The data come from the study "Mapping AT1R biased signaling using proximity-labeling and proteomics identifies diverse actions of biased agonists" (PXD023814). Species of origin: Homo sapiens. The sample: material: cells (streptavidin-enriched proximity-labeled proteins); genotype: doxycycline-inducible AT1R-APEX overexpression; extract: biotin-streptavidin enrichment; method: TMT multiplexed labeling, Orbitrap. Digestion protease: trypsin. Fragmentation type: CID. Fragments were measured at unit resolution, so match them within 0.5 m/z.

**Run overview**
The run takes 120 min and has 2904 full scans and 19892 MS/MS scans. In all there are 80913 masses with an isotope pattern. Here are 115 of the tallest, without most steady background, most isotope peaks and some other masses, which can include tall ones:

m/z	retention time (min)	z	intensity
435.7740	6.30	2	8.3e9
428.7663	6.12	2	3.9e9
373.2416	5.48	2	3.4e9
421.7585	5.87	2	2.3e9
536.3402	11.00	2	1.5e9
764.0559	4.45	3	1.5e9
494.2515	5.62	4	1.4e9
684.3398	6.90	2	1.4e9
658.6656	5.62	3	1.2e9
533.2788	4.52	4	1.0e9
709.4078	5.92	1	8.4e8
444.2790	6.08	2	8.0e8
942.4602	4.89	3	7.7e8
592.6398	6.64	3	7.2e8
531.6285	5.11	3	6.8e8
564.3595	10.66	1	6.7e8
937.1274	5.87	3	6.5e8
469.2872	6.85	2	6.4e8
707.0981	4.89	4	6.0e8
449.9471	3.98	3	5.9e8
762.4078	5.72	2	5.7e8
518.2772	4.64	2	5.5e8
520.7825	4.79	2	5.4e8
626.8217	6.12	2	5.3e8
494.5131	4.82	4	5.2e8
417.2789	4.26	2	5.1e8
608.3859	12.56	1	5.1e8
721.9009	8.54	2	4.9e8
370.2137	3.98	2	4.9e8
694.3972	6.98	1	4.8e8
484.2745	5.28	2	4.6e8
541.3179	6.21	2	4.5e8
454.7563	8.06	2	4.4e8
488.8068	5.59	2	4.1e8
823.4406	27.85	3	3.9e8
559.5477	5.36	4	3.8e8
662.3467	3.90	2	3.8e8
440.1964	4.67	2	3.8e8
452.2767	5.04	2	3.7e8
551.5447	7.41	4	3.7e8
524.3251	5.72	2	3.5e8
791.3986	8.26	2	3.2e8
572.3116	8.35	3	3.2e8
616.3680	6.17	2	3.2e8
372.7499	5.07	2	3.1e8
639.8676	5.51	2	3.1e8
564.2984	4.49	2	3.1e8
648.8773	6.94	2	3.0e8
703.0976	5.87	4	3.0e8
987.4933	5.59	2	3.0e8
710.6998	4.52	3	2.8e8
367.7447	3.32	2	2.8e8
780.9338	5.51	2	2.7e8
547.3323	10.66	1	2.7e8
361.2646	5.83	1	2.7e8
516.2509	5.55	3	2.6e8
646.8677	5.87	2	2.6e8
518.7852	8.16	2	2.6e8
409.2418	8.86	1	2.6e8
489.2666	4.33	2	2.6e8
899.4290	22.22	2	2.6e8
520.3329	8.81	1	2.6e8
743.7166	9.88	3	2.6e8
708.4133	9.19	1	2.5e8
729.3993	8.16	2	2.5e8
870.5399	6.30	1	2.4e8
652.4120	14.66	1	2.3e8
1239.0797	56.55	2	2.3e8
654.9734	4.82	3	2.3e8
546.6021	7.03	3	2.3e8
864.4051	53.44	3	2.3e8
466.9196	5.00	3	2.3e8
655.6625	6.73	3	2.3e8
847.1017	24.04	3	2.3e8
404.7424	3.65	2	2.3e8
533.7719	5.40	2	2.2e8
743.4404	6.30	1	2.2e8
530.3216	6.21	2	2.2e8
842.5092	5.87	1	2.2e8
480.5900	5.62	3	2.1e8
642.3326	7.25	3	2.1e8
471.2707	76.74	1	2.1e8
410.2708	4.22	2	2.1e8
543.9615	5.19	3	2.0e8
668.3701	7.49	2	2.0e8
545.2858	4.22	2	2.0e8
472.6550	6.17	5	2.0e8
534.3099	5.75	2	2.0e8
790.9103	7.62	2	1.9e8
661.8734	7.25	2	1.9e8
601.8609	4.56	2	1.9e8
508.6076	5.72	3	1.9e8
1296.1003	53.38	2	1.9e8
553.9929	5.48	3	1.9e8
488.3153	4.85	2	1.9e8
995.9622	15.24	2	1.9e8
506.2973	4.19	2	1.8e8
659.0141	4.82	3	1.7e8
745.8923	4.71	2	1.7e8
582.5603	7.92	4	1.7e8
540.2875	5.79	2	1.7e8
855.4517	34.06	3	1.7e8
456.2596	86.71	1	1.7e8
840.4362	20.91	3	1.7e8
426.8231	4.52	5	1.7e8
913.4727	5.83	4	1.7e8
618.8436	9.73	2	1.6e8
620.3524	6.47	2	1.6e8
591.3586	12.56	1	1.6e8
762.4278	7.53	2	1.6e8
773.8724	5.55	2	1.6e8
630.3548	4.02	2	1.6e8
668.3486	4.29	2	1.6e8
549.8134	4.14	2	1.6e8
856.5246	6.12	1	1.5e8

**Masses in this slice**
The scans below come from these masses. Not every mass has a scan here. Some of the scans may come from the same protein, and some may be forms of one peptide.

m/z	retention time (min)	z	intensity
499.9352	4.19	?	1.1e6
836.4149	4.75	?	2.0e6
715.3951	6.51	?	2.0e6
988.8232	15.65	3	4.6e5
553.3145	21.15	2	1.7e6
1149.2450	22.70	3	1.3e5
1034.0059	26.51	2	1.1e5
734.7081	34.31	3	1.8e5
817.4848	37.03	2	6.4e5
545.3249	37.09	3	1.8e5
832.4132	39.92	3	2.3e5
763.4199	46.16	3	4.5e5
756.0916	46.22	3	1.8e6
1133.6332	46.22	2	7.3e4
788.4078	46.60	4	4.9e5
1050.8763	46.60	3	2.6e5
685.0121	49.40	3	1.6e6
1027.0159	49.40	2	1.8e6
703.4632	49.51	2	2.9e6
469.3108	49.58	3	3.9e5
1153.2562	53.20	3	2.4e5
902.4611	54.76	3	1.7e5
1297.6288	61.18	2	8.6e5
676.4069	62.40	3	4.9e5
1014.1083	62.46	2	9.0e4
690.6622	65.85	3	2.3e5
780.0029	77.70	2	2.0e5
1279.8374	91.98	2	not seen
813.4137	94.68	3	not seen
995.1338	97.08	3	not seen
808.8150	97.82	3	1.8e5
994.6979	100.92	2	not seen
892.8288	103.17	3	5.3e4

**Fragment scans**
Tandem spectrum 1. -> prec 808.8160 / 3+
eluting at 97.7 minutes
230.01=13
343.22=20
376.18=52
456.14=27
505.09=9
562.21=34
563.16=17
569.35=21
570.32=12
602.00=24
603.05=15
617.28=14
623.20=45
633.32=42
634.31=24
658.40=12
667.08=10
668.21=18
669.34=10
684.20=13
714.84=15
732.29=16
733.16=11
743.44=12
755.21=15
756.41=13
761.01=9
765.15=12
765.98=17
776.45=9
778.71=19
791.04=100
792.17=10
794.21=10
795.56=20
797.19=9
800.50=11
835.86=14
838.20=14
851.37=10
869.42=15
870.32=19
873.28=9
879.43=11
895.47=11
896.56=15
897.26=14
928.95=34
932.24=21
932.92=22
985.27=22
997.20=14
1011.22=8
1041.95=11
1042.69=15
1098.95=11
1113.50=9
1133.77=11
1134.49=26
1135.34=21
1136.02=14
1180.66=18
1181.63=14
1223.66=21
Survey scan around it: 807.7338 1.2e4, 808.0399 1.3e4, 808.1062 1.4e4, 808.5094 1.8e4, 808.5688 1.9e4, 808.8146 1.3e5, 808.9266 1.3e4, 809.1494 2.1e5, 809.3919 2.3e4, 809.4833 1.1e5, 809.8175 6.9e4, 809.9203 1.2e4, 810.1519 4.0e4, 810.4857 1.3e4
Sequence: not identified

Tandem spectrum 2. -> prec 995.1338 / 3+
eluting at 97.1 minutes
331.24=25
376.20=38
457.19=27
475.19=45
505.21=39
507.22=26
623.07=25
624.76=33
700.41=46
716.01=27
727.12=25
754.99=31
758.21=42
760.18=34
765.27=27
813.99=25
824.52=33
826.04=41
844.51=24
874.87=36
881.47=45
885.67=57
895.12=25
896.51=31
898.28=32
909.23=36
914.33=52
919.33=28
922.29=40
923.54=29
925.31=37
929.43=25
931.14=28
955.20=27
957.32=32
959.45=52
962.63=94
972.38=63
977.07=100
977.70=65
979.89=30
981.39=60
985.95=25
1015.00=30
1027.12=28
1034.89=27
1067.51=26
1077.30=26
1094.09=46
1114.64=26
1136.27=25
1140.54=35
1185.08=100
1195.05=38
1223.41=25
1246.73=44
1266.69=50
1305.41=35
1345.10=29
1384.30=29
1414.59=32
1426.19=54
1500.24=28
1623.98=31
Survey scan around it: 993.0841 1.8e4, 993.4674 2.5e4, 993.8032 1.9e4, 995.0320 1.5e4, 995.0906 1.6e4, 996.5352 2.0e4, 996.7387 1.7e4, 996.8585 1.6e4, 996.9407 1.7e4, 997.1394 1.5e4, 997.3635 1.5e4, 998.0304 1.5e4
Sequence: no peptide assigned

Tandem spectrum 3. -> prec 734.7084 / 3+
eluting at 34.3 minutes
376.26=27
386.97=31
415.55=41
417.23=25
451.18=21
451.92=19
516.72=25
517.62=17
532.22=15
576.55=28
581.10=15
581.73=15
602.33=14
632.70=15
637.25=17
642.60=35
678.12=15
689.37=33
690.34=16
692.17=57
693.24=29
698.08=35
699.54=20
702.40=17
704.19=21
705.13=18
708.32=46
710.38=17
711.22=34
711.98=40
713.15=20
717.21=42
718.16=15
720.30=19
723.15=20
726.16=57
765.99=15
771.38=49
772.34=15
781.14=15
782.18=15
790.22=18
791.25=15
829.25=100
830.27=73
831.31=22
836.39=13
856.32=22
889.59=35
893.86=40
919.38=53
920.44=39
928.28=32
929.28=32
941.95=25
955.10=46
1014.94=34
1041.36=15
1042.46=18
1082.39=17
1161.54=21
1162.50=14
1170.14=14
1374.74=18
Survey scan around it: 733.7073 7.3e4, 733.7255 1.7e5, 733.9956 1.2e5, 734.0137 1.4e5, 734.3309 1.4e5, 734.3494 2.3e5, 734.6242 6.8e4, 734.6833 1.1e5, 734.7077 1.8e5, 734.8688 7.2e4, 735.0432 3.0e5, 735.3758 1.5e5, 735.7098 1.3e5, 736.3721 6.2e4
Sequence: (tmt)-MTNLTELELVHC(cam)DLER [99%]
Source protein: Volume-regulated anion channel subunit LRRC8C (LRRC8C, Q8TDW0)
Fragment assignments: 417.23 y3, 532.22 y4, 692.17 y5, 829.25 y6, 928.28 y7, 1041.36 y8, 642.60 y10++, 689.37 b4, 790.22 b5, 919.38 b6, 1161.54 b8, 581.73 b8++, 836.39 b12++, 893.86 b13++, 1014.94 b15++, 690.34 b4 isotope, 693.24 y5 isotope, 920.44 b6 isotope, 1162.50 b8 isotope

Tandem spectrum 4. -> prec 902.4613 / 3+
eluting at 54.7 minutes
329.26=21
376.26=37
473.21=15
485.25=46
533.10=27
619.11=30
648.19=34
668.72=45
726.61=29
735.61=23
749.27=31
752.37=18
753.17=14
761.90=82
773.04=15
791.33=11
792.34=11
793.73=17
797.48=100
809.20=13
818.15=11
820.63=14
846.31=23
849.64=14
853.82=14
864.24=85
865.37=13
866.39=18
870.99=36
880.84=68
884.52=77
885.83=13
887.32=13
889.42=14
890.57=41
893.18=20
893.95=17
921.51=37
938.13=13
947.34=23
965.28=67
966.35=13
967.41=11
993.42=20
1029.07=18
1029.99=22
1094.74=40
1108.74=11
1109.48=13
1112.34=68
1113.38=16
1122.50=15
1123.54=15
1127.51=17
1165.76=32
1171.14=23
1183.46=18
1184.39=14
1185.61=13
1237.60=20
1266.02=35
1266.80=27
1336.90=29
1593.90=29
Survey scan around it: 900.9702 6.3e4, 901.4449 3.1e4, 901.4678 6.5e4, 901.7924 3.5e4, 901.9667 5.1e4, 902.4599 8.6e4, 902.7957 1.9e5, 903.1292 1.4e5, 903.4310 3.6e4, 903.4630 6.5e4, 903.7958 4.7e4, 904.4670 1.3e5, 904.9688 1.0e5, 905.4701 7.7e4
Sequence: (tmt)-VGVGPLQLEDVDAAFTDTDC(cam)VVR [99%]
Source protein: Ubiquitin carboxyl-terminal hydrolase 19 (USP19, O94966)
Fragment assignments: 533.10 y4, 648.19 y5, 749.27 y6, 864.24 y7, 965.28 y8, 1112.34 y9, 1183.46 y10, 329.26 b1, 485.25 b3, 752.37 b6, 993.42 b8, 1122.50 b9, 1237.60 b10, 668.72 b11++, 726.61 b12++, 761.90 b13++, 1593.90 b14, 797.48 b14++, 870.99 b15++, 921.51 b16++, 1029.99 b18++, 1266.02 b22++, 846.31 y7-H2O, 947.34 y8-H2O, 865.37 y7 isotope, 966.35 y8 isotope, 1113.38 y9 isotope, 1184.39 y10 isotope

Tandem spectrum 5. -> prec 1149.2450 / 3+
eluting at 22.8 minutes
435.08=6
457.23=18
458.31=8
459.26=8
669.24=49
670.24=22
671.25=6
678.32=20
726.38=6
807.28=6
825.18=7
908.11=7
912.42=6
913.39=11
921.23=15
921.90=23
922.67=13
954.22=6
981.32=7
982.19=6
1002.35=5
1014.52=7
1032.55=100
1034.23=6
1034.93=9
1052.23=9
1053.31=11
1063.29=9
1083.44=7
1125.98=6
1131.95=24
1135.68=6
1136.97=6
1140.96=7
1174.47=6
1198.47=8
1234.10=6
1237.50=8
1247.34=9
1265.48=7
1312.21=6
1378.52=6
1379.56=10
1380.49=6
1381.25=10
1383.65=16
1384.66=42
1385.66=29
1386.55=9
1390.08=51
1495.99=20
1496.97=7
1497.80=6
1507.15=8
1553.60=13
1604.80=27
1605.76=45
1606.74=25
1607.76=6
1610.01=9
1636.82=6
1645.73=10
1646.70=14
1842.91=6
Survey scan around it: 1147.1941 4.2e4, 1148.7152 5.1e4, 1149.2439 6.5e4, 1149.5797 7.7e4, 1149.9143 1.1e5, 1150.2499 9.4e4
Sequence: (tmt)-LNPDGVETVNDTK(tmt)PELNVASSEGGEMER [99%]
Source protein: Microtubule-actin cross-linking factor 1, isoforms 6/7 (MACF1, O94854)
Fragment assignments: 435.08 y3, 678.32 y6, 807.28 y7, 981.32 y9, 1052.23 y10, 1265.48 y12, 1378.52 y13, 1604.80 y15, 457.23 b2, 669.24 b4, 726.38 b5, 1383.65 b11, 921.90 b13++, 1034.93 b15++, 1384.66 b22++, 458.31 b2 isotope, 670.24 b4 isotope

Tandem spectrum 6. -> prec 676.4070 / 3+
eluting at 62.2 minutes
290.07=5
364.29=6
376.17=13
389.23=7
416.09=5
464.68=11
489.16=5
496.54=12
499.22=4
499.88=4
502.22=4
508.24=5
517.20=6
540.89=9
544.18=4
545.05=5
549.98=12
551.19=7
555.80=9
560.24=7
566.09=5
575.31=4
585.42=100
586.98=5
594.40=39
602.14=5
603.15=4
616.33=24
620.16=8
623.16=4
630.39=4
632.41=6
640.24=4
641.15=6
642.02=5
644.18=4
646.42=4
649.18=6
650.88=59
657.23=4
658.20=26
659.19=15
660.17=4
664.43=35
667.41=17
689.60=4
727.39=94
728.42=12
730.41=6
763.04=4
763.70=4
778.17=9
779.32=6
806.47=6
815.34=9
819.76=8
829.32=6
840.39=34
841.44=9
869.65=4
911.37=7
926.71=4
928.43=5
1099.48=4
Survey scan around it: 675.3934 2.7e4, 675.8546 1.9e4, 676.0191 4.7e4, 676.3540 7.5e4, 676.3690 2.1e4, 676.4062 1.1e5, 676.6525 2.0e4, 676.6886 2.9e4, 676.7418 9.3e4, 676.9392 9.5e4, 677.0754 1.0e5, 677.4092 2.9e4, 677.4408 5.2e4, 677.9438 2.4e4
Sequence: (tmt)-LSLSNAISTALPLTQLR [99%]
Source protein: Cytoplasmic dynein 1 heavy chain 1 (DYNC1H1, Q14204)
Fragment assignments: 416.09 y3, 517.20 y4, 727.39 y6, 840.39 y7, 815.34 b6, 928.43 b7, 464.68 b7++, 508.24 b8++, 594.40 b10++, 650.88 b11++, 806.47 b14++, 585.42 b10-H2O++, 549.98 b9-H2O++ or y10++, 728.42 y6 isotope, 841.44 y7 isotope

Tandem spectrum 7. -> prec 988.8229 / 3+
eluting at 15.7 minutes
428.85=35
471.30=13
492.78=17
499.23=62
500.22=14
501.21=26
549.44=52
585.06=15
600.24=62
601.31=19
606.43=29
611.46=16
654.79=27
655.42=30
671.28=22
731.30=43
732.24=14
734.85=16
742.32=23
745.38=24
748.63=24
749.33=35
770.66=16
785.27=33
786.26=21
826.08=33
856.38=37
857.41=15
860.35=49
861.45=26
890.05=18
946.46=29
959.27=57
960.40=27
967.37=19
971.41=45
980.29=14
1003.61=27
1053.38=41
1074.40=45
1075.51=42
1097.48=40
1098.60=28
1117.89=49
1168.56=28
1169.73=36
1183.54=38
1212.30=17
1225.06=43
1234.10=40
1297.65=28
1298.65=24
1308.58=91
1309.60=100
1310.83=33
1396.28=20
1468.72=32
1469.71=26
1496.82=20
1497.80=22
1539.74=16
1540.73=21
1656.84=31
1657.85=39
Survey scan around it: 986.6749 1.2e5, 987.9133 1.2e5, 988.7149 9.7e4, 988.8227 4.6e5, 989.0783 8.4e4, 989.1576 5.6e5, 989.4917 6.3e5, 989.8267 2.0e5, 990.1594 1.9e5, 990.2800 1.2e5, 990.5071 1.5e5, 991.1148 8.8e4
Sequence: (tmt)-LQEANAQLAEQAC(cam)PHDVEMTPVQR [99%]
Source protein: Lethal(2) giant larvae protein homolog 1 (LLGL1, Q15334)
Fragment assignments: 499.23 y4, 731.30 y6, 860.35 y7, 959.27 y8, 1074.40 y9, 606.43 y10++, 1308.58 y11, 654.79 y11++, 1468.72 y12, 734.85 y12++, 1539.74 y13, 770.66 y13++, 471.30 b2, 671.28 b4, 785.27 b5, 856.38 b6, 492.78 b7++, 1097.48 b8, 1168.56 b9, 1297.65 b10, 1496.82 b12, 749.33 b12++, 1656.84 b13, 946.46 b15++, 1003.61 b16++, 1053.38 b17++, 1117.89 b18++, 890.05 y15-H2O++, 967.37 b7-NH3, 600.24 y5 or b3, 1183.54 y21++ or b19++, 500.22 y4 isotope, 732.24 y6 isotope, 786.26 b5 isotope, 857.41 b6 isotope, 861.45 y7 isotope, 960.40 y8 isotope, 1098.60 b8 isotope, 1298.65 b10 isotope, 1469.71 y12 isotope, 1497.80 b12 isotope, 1657.85 b13 isotope

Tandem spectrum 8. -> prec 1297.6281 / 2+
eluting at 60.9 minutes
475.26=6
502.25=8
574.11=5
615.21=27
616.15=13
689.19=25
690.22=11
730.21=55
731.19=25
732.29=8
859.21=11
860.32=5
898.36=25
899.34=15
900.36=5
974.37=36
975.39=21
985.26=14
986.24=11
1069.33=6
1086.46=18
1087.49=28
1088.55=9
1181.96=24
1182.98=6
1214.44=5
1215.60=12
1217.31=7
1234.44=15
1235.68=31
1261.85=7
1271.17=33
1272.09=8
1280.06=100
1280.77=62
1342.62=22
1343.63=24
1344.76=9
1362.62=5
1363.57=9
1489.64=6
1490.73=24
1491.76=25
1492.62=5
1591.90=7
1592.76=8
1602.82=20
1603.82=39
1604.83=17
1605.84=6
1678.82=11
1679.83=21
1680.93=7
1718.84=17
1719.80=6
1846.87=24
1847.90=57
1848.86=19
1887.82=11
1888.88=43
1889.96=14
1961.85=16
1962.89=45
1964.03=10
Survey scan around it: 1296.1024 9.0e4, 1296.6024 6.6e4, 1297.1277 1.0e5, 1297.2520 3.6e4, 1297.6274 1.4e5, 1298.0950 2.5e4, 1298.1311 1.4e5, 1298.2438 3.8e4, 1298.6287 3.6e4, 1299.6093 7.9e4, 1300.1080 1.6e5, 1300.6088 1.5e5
Sequence: (tmt)-AQTTVTC(cam)MENGWSPTPRC(cam)IR [75%]
Source protein: Complement factor H (CFH, P08603), if the peptide is right
Fragment assignments: 615.21 y10++, 1343.63 y11, 1603.82 y13, 730.21 b5, 1846.87 y15-H2O, 974.37 b7-NH3, 1234.44 b9-NH3, 1591.90 b12-NH3, 1678.82 b13-NH3, 502.25 a3, 731.19 b5 isotope, 975.39 b7-NH3 isotope, 1344.76 y11 isotope, 1592.76 b12-NH3 isotope, 1604.83 y13 isotope

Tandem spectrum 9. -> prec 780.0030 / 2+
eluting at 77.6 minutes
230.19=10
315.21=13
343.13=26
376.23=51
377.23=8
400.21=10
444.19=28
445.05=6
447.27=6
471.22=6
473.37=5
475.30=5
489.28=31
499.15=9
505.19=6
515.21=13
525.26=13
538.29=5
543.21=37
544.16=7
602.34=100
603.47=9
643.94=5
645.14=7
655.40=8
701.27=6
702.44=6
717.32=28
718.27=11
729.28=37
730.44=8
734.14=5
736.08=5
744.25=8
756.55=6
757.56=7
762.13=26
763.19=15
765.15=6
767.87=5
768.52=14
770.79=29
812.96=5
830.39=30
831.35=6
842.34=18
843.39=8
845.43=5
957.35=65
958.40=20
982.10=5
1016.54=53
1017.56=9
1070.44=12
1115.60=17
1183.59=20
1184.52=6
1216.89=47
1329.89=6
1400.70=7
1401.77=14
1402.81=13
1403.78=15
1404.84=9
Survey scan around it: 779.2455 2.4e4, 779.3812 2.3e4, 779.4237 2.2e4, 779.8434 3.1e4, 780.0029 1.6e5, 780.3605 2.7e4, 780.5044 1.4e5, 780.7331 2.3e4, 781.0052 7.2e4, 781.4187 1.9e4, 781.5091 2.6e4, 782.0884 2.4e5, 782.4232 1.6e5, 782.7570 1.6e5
Sequence: (tmt)-ITVWLDLLK(tmt) [99%]
Source protein: FERM, ARHGEF and pleckstrin domain-containing protein 1 (FARP1, Q9Y4F1)
Fragment assignments: 376.23 y1, 489.28 y2, 602.34 y3, 717.32 y4, 830.39 y5, 1016.54 y6, 1115.60 y7, 343.13 b1, 444.19 b2, 543.21 b3, 729.28 b4, 842.34 b5, 957.35 b6, 1070.44 b7, 1183.59 b8, 471.22 y2-H2O, 525.26 b3-H2O, 315.21 a1, 515.21 a3, 701.27 a4, 770.79 precursor-H2O++, 377.23 y1 isotope, 445.05 b2 isotope, 544.16 b3 isotope, 603.47 y3 isotope, 718.27 y4 isotope, 730.44 b4 isotope, 831.35 y5 isotope, 843.39 b5 isotope, 958.40 b6 isotope, 1017.56 y6 isotope, 1184.52 b8 isotope

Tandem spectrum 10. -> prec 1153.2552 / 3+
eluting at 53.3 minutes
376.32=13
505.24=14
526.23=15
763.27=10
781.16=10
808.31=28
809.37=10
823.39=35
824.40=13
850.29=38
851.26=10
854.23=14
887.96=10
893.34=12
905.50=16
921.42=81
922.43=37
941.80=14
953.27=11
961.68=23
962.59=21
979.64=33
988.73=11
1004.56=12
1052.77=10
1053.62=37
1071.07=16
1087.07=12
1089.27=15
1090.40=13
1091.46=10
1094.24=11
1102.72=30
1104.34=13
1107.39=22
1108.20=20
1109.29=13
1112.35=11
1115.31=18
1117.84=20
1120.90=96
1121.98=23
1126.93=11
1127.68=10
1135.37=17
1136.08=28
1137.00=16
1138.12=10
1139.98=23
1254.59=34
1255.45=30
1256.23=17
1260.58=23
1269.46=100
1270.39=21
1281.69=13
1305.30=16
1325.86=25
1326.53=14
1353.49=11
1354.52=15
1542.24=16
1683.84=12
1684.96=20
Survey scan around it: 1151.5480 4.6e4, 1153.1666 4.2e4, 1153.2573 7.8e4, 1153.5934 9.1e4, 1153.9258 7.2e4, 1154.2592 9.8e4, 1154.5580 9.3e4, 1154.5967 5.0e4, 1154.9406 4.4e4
Sequence: (tmt)-RASAILPGVLGS(ph)ETLSNEVFQESEEEK(tmt) [30%]; else (tmt)-RAS(ph)AILPGVLGSETLSNEVFQESEEEK(tmt) [25%]
Source protein: Protein Niban 1 (NIBAN1, Q9BZQ8), if the peptide is right
Fragment assignments, assuming the first: 376.32 y1, 505.24 y2, 763.27 y4, 850.29 y5, 1107.39 y7, 1254.59 y8, 1353.49 y9, 1683.84 y12, 1260.58 y20++, 781.16 b13++, 887.96 b15++, 988.73 b17++, 1102.72 b19++, 1542.24 b26++, 526.23 b3-H2O, 823.39 b6-H2O, 921.42 b7-NH3, 979.64 y6 or b17-H2O++, 1120.90 precursor-H3PO4+++, 824.40 b6-H2O isotope, 851.26 y5 isotope, 922.43 b7-NH3 isotope, 1255.45 y8 isotope

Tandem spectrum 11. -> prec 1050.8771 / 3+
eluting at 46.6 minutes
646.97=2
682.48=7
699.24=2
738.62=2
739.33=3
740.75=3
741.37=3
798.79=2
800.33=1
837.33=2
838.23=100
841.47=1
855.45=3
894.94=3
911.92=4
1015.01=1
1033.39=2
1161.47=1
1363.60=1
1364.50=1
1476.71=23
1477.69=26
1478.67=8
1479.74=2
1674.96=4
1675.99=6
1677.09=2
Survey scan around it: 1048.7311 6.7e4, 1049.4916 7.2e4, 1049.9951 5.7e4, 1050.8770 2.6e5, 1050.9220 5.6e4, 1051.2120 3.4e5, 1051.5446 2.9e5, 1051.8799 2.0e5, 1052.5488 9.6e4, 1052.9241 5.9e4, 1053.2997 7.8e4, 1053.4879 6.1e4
Sequence: (tmt)-AEPTATMDDMALPPPPPELLSDQQK(tmt) [90%]
Source protein: Ras-associated and pleckstrin homology domains-containing protein 1 (RAPH1, Q70E73)
Fragment assignments: 740.75 y11++, 1674.96 y13, 838.23 y13++, 894.94 y14++, 800.33 b6, 1161.47 b9, 646.97 b10++, 1363.60 b11, 1476.71 b12, 1364.50 b11 isotope

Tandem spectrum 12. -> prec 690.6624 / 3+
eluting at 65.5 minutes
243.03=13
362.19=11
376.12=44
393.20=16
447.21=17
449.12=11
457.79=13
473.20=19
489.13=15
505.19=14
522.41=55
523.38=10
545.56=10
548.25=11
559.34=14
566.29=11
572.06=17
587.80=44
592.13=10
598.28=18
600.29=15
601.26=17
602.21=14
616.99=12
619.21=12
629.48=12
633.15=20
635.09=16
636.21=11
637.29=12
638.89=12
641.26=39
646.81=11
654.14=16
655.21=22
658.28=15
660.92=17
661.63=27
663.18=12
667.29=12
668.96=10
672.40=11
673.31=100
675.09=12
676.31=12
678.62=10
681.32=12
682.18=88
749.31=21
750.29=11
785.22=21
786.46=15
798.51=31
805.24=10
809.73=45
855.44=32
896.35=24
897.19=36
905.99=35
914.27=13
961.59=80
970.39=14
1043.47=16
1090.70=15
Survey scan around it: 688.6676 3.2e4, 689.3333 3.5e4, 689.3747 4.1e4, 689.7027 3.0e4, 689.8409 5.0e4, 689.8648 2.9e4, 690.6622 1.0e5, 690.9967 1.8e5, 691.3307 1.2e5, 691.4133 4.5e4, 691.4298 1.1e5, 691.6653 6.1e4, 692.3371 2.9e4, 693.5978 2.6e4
Sequence: (tmt)-ENVNVEEMFNC(cam)ITEL [90%]
Source protein: Ras-related protein Rab-35 (RAB35, Q15286)
Fragment assignments: 362.19 y3, 749.31 y6, 896.35 y7, 473.20 b2, 1043.47 b7, 522.41 b7++, 587.80 b8++, 798.51 b11++, 970.39 b14++, 658.28 a4, 750.29 y6 isotope

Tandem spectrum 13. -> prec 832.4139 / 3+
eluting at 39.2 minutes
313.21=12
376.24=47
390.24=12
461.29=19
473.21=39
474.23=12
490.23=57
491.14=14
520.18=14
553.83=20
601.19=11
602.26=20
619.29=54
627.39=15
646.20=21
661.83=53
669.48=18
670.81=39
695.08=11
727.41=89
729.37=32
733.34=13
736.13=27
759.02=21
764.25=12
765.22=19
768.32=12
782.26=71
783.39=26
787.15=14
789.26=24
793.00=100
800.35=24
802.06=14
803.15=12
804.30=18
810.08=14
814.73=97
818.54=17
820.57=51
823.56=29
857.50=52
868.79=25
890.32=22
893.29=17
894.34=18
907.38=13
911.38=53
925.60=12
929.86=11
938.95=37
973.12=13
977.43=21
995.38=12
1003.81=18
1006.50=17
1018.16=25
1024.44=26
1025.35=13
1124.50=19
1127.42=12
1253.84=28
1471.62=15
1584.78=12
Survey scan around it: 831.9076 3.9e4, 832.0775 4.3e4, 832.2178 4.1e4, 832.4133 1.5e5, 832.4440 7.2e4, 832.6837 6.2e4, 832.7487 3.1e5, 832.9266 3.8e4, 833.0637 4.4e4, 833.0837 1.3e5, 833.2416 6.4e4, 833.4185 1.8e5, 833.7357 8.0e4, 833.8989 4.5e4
Sequence: (tmt)-ESLTETSFESMIEYENK(tmt) [99%]
Source protein: Reticulon-4 (RTN4, Q9NQC3)
Fragment assignments: 376.24 y1, 490.23 y2, 619.29 y3, 782.26 y4, 911.38 y5, 1024.44 y6, 789.26 b5, 890.32 b6, 977.43 b7, 1124.50 b8, 627.39 b9++, 670.81 b10++, 1471.62 b11, 736.13 b11++, 1584.78 b12, 793.00 b12++, 857.50 b13++, 938.95 b14++, 473.21 y2-NH3, 601.19 y3-H2O, 602.26 y3-NH3, 764.25 y4-H2O, 893.29 y5-H2O, 894.34 y5-NH3, 1006.50 y6-H2O, 553.83 b8-H2O++, 661.83 b10-H2O++, 727.41 b11-H2O++, 929.86 b14-H2O++, 474.23 y2-NH3 isotope, 491.14 y2 isotope, 783.39 y4 isotope

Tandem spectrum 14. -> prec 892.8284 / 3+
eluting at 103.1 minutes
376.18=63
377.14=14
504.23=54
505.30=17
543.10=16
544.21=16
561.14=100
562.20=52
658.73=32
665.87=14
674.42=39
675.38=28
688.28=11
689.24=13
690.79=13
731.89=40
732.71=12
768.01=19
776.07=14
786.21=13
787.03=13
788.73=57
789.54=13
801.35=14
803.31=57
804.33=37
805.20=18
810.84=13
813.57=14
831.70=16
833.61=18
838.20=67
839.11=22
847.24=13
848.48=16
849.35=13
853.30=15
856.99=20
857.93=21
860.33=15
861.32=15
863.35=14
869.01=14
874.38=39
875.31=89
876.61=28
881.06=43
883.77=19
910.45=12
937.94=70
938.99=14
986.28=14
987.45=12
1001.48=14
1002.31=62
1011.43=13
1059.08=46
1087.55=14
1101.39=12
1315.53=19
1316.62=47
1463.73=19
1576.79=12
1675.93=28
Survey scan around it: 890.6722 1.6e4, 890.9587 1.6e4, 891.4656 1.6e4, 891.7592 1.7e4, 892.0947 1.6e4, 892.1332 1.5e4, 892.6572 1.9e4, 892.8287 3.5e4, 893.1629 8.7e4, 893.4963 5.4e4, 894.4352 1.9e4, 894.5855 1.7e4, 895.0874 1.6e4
Sequence: (tmt)-EC(cam)DGLVDALIFIVQAEIGQK(tmt) [99%]
Source protein: Catenin delta-1 (CTNND1, O60716)
Fragment assignments: 376.18 y1, 504.23 y2, 561.14 y3, 674.42 y4, 803.31 y5, 874.38 y6, 1101.39 y8, 1315.53 b10, 658.73 b10++, 731.89 b11++, 788.73 b12++, 838.20 b13++, 937.94 b15++, 1087.55 b18++, 544.21 y3-NH3, 1002.31 y7 or b16++, 377.14 y1 isotope, 505.30 y2 isotope

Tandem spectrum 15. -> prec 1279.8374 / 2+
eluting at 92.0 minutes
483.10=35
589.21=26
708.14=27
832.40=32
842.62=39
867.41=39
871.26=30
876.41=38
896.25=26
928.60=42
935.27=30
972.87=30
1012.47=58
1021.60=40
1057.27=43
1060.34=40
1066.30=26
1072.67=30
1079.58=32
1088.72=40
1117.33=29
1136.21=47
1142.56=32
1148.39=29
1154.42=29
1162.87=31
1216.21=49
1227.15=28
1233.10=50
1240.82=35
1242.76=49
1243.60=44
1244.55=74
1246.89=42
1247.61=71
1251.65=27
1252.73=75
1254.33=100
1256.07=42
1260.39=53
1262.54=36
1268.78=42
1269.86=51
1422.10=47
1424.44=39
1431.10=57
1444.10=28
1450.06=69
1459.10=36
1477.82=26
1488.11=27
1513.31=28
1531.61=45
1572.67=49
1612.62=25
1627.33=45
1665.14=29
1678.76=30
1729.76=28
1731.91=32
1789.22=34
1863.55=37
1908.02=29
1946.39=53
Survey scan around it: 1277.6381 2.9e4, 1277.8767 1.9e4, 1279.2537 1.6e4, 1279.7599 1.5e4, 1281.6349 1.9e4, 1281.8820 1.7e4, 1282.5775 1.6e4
Sequence: no confident match

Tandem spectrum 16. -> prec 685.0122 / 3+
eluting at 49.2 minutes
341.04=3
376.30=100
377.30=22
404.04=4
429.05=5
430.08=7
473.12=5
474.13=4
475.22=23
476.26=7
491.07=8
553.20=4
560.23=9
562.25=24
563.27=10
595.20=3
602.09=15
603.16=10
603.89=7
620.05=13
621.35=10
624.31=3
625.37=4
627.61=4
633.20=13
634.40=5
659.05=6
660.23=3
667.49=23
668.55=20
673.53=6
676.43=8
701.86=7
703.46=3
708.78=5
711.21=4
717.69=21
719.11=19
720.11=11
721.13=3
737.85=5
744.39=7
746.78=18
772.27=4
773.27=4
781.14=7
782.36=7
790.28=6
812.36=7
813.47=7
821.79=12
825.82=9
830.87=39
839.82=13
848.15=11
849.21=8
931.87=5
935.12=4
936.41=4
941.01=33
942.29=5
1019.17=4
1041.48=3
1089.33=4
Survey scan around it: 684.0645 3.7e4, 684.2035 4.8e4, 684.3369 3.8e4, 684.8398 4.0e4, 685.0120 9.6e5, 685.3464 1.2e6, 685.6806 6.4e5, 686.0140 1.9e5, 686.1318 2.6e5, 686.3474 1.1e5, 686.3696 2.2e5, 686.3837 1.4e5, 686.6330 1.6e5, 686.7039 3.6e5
Sequence: (ac)-MDDSEVESTASILASVK(tmt) [99%]
Source protein: Catenin delta-1 (CTNND1, O60716)
Fragment assignments: 376.30 y1, 475.22 y2, 562.25 y3, 633.20 y4, 560.23 y9++, 717.69 y12++, 825.82 y14++, 404.04 b3, 491.07 b4, 620.05 b5, 719.11 b6, 848.15 b7, 935.12 b8, 746.78 b14++, 839.82 b16++, 602.09 b5-H2O, 1089.33 b10-H2O, 830.87 b16-H2O++ or b16-NH3++, 377.30 y1 isotope, 476.26 y2 isotope, 563.27 y3 isotope, 634.40 y4 isotope, 720.11 b6 isotope

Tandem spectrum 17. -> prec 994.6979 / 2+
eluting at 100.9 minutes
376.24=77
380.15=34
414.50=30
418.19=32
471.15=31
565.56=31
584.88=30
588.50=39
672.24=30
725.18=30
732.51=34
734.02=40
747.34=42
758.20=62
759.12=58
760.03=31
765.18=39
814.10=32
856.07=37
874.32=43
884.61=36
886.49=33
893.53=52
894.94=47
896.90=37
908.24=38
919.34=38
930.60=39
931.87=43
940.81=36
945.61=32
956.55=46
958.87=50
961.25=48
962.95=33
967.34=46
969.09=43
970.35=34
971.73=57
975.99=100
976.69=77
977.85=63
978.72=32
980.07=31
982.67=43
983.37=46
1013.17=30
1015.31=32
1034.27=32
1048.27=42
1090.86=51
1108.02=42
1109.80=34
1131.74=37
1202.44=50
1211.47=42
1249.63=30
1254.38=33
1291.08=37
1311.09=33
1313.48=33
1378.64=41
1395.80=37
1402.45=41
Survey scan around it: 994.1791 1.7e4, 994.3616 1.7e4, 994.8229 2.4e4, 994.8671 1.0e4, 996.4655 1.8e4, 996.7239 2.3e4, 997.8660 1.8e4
Sequence: no confident match

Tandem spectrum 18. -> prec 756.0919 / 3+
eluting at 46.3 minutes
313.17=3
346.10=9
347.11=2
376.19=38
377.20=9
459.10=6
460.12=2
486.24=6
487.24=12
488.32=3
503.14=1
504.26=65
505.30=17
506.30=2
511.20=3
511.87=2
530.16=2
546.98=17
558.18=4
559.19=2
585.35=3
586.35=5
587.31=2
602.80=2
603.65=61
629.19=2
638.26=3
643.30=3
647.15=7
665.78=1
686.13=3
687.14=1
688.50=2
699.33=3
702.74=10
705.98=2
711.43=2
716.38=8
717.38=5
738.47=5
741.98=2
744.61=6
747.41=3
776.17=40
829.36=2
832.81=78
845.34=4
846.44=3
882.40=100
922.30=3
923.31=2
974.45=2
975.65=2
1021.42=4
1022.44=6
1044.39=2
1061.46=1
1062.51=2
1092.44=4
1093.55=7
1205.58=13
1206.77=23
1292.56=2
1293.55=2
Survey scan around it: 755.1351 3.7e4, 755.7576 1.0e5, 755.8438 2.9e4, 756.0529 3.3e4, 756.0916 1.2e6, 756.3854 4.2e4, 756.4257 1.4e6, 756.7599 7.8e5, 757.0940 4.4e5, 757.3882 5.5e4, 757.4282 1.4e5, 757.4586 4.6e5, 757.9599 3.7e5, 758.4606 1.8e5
Sequence: (tmt)-AYLESEVAISEELVQK(tmt) [99%]
Source protein: Reticulon-4 (RTN4, Q9NQC3)
Fragment assignments: 376.19 y1, 504.26 y2, 716.38 y4, 922.30 b6, 1021.42 b7, 1092.44 b8, 546.98 b8++, 1205.58 b9, 603.65 b9++, 1292.56 b10, 711.43 b11++, 776.17 b12++, 832.81 b13++, 882.40 b14++, 486.24 y2-H2O, 487.24 y2-NH3, 585.35 y3-H2O, 586.35 y3-NH3, 702.74 b11-H2O++ or b11-NH3++, 377.20 y1 isotope, 488.32 y2-NH3 isotope, 505.30 y2 isotope, 587.31 y3-NH3 isotope, 717.38 y4 isotope, 923.31 b6 isotope

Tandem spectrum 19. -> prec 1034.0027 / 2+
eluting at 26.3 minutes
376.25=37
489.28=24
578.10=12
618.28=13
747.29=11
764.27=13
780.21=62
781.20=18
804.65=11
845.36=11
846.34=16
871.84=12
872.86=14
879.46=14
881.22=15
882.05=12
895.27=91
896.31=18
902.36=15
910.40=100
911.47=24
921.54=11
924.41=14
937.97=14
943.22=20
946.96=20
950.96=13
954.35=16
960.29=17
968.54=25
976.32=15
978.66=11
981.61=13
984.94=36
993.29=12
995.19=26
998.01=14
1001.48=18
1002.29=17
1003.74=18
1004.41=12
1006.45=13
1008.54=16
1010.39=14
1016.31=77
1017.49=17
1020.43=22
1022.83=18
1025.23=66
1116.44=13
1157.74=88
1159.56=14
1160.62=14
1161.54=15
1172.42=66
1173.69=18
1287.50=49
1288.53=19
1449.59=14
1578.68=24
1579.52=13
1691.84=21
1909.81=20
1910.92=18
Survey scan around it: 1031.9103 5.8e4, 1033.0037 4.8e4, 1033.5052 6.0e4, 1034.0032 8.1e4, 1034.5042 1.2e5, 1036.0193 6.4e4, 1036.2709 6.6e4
Sequence: (tmt)-SFNSDDFDYEELK(tmt) [99%]
Source protein: Glucose-induced degradation protein 4 homolog (GID4, Q8IVV7)
Fragment assignments: 376.25 y1, 489.28 y2, 618.28 y3, 747.29 y4, 910.40 y5, 1172.42 y7, 1287.50 y8, 578.10 b3, 780.21 b5, 895.27 b6, 1449.59 b10, 1578.68 b11, 1691.84 b12, 781.20 b5 isotope, 896.31 b6 isotope, 911.47 y5 isotope, 1288.53 y8 isotope, 1579.52 b11 isotope

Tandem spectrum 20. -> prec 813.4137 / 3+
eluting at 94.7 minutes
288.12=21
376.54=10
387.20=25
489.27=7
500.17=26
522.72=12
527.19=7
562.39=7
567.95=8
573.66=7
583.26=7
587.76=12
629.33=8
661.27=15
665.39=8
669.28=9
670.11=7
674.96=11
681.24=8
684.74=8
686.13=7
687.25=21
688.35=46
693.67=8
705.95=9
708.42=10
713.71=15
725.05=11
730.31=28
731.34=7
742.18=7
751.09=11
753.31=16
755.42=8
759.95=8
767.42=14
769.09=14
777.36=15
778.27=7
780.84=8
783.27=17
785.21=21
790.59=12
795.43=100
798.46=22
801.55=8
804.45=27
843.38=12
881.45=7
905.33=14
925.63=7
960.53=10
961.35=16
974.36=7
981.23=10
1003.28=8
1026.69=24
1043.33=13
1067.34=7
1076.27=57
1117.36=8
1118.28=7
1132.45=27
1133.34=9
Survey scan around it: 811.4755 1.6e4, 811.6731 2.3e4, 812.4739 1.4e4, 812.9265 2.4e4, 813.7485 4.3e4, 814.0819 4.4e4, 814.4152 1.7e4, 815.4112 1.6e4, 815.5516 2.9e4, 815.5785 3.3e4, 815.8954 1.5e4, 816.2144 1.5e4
Against scan 12, this peptide measures about 368.25 Da heavier. Shared peaks include scan 12's b7 and b11++. Shifted by that mass: that scan's y3 to 730.31 (y6 here), y6 to 1117.36 (y9 here).
Sequence: (tmt)-ENVNVEEMFNC(cam)ITELVLR [99%]
Source protein: Ras-related protein Rab-35 (RAB35, Q15286)
Fragment assignments: 288.12 y2, 387.20 y3, 500.17 y4, 629.33 y5, 730.31 y6, 843.38 y7, 1003.28 y8, 1117.36 y9, 686.13 b4, 785.21 b5, 1043.33 b7, 661.27 b9++, 798.46 b11++, 905.33 b13++, 1026.69 b15++, 1076.27 b16++, 1132.45 b17++, 974.36 y16-H2O++, 669.28 b4-NH3, 731.34 y6 isotope

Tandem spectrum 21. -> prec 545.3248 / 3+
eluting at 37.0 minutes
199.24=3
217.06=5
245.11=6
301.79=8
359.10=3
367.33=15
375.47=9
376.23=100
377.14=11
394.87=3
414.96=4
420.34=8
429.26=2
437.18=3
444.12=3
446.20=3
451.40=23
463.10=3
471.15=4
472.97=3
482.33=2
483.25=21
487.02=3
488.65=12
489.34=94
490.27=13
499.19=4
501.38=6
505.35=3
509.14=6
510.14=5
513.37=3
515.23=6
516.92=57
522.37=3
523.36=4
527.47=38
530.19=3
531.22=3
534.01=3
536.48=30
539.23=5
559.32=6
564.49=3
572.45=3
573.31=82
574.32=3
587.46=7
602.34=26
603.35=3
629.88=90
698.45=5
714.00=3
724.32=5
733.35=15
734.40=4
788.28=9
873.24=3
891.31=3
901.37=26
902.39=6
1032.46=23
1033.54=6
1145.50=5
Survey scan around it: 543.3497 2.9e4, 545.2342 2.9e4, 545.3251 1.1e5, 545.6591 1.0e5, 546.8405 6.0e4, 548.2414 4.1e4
Sequence: (tmt)-TLN(deam)NDIMLIK(tmt) [90%]; else (tmt)-TLNN(deam)DIMLIK(tmt) [5%]
Source protein: Serine protease 1 (PRSS1, P07477)
Fragment assignments, assuming the first: 376.23 y1, 489.34 y2, 245.11 y2++, 602.34 y3, 301.79 y3++, 733.35 y4, 367.33 y4++, 444.12 b2, 559.32 b3, 788.28 b5, 901.37 b6, 451.40 b6++, 1032.46 b7, 516.92 b7++, 1145.50 b8, 573.31 b8++, 629.88 b9++, 531.22 a3, 377.14 y1 isotope, 490.27 y2 isotope, 603.35 y3 isotope, 734.40 y4 isotope, 902.39 b6 isotope, 1033.54 b7 isotope

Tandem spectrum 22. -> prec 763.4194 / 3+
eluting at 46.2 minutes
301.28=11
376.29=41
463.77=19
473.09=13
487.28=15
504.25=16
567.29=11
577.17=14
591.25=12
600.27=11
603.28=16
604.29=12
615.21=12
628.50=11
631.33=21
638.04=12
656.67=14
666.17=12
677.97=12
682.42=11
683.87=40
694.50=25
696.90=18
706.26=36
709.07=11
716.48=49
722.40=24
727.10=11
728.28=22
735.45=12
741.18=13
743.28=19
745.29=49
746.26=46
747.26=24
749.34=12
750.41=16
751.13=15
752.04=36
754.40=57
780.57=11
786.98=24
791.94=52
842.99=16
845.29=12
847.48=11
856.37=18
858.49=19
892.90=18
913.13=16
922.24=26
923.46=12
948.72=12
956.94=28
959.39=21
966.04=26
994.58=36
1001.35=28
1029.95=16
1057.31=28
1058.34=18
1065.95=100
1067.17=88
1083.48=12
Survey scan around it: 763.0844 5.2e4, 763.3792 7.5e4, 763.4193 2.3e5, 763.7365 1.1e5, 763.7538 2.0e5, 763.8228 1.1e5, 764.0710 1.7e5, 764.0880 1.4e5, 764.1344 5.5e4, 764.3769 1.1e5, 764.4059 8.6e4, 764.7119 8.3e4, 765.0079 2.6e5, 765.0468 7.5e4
Relative to scan 18, the neutral mass is about 21.98 Da heavier. Recurring here: that scan's b6, y1, y2 and y4. Shifted by that mass, divided by the ion's charge: scan 18's b11++ to 722.40, b12++ to 786.98, b14++ to 892.90.
Sequence: (tmt)-AYLESEVAISEELVQK(tmt) and a sodium ion in place of a proton (+21.982 Da), position not fixed by the fragments [90%]
Source protein: Reticulon-4 (RTN4, Q9NQC3)
Fragment assignments: 376.29 y1, 504.25 y2, 716.48 y4, 845.29 y5, 1083.48 y7, 683.87 y10++, 791.94 y12++, 856.37 y13++, 913.13 y14++, 994.58 y15++, 301.28 b1, 577.17 b3, 706.26 b4, 922.24 b6, 722.40 b11++, 786.98 b12++, 892.90 b14++, 956.94 b15++, 487.28 y2-NH3, 603.28 y3 or b9++

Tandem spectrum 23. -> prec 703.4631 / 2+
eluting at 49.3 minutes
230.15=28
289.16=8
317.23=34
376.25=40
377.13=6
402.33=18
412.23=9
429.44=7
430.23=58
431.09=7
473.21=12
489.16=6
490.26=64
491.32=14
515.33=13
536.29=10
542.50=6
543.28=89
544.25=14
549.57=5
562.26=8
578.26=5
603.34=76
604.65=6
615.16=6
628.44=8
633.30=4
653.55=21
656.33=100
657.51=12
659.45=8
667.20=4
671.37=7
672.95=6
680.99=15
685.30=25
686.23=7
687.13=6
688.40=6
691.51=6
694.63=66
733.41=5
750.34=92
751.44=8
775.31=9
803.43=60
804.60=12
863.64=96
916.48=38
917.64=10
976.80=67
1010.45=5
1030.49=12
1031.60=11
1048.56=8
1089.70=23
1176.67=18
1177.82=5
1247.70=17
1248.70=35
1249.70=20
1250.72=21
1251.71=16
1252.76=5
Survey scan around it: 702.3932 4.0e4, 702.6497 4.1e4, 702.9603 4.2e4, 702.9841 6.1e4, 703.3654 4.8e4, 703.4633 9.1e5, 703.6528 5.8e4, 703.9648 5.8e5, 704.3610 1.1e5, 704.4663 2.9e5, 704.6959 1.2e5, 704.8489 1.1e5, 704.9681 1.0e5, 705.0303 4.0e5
Sequence: (tmt)-SIILFLNK(tmt) [85%]; else (tmt)-SLILFLNK(tmt) [15%]
Source protein: Guanine nucleotide-binding protein G(i) subunit alpha-3 (GNAI3, P08754) (or a close relative)
Fragment assignments, assuming the first: 376.25 y1, 490.26 y2, 603.34 y3, 750.34 y4, 863.64 y5, 1089.70 y7, 317.23 b1, 430.23 b2, 543.28 b3, 656.33 b4, 803.43 b5, 916.48 b6, 1030.49 b7, 473.21 y2-NH3, 733.41 y4-NH3, 412.23 b2-H2O, 289.16 a1, 402.33 a2, 515.33 a3, 628.44 a4, 694.63 precursor-H2O++, 377.13 y1 isotope, 431.09 b2 isotope, 491.32 y2 isotope, 544.25 b3 isotope, 657.51 b4 isotope, 751.44 y4 isotope, 804.60 b5 isotope, 917.64 b6 isotope

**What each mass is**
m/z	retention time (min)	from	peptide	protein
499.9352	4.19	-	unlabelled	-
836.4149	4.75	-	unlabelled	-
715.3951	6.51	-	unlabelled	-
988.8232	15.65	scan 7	(tmt)-LQEANAQLAEQAC(cam)PHDVEMTPVQR	LLGL1
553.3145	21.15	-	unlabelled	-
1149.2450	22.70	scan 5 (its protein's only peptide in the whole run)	(tmt)-LNPDGVETVNDTK(tmt)PELNVASSEGGEMER	MACF1 (rests on one peptide)
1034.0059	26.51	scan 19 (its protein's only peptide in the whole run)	(tmt)-SFNSDDFDYEELK(tmt)	GID4 (rests on one peptide)
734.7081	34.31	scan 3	(tmt)-MTNLTELELVHC(cam)DLER	LRRC8C
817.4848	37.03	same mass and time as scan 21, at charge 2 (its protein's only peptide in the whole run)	(tmt)-TLN(deam)NDIMLIK(tmt) (site uncertain)	PRSS1 (rests on one peptide)
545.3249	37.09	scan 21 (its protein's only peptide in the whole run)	(tmt)-TLN(deam)NDIMLIK(tmt) (site uncertain)	PRSS1 (rests on one peptide)
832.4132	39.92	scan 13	(tmt)-ESLTETSFESMIEYENK(tmt)	RTN4
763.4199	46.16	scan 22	(tmt)-AYLESEVAISEELVQK(tmt) with a sodium ion in place of a proton (+21.982 Da); the site is not settled	RTN4
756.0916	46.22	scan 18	(tmt)-AYLESEVAISEELVQK(tmt)	RTN4
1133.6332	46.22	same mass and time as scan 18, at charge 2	(tmt)-AYLESEVAISEELVQK(tmt)	RTN4
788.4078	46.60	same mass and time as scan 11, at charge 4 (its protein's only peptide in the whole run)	(tmt)-AEPTATMDDMALPPPPPELLSDQQK(tmt)	RAPH1 (rests on one peptide)
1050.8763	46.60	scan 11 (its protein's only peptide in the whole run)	(tmt)-AEPTATMDDMALPPPPPELLSDQQK(tmt)	RAPH1 (rests on one peptide)
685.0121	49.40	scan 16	(ac)-MDDSEVESTASILASVK(tmt)	CTNND1
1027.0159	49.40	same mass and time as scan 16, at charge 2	(ac)-MDDSEVESTASILASVK(tmt)	CTNND1
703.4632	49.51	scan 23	(tmt)-SIILFLNK(tmt)	GNAI3 (or a close relative)
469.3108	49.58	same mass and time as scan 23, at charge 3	(tmt)-SIILFLNK(tmt)	GNAI3 (or a close relative)
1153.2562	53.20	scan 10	(tmt)-RASAILPGVLGS(ph)ETLSNEVFQESEEEK(tmt) (only a guess)	NIBAN1, if the peptide is right
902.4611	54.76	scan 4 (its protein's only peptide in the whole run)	(tmt)-VGVGPLQLEDVDAAFTDTDC(cam)VVR	USP19 (rests on one peptide)
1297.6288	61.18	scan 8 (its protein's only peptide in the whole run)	(tmt)-AQTTVTC(cam)MENGWSPTPRC(cam)IR (uncertain)	CFH, if the peptide is right (rests on one peptide)
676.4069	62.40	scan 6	(tmt)-LSLSNAISTALPLTQLR	DYNC1H1
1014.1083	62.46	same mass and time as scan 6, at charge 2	(tmt)-LSLSNAISTALPLTQLR	DYNC1H1
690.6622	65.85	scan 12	(tmt)-ENVNVEEMFNC(cam)ITEL	RAB35
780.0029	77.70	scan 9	(tmt)-ITVWLDLLK(tmt)	FARP1
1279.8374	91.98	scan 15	unlabelled	-
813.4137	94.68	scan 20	(tmt)-ENVNVEEMFNC(cam)ITELVLR	RAB35
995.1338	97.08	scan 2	unlabelled	-
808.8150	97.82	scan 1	unlabelled	-
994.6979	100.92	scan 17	unlabelled	-
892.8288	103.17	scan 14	(tmt)-EC(cam)DGLVDALIFIVQAEIGQK(tmt)	CTNND1

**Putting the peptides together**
- Scans 12 and 20: 2 peptides of Ras-related protein Rab-35 (RAB35, Q15286). These scans cover residues 153-170 of its 201 residues.
- Scans 13, 18 and 22: 2 peptides of Reticulon-4 (RTN4, Q9NQC3). These scans cover residues 769-785 and 1075-1090 of its 1192 residues.
- Scans 14 and 16: 2 peptides of Catenin delta-1 (CTNND1, O60716). These scans cover residues 1-17 and 550-569 of its 968 residues.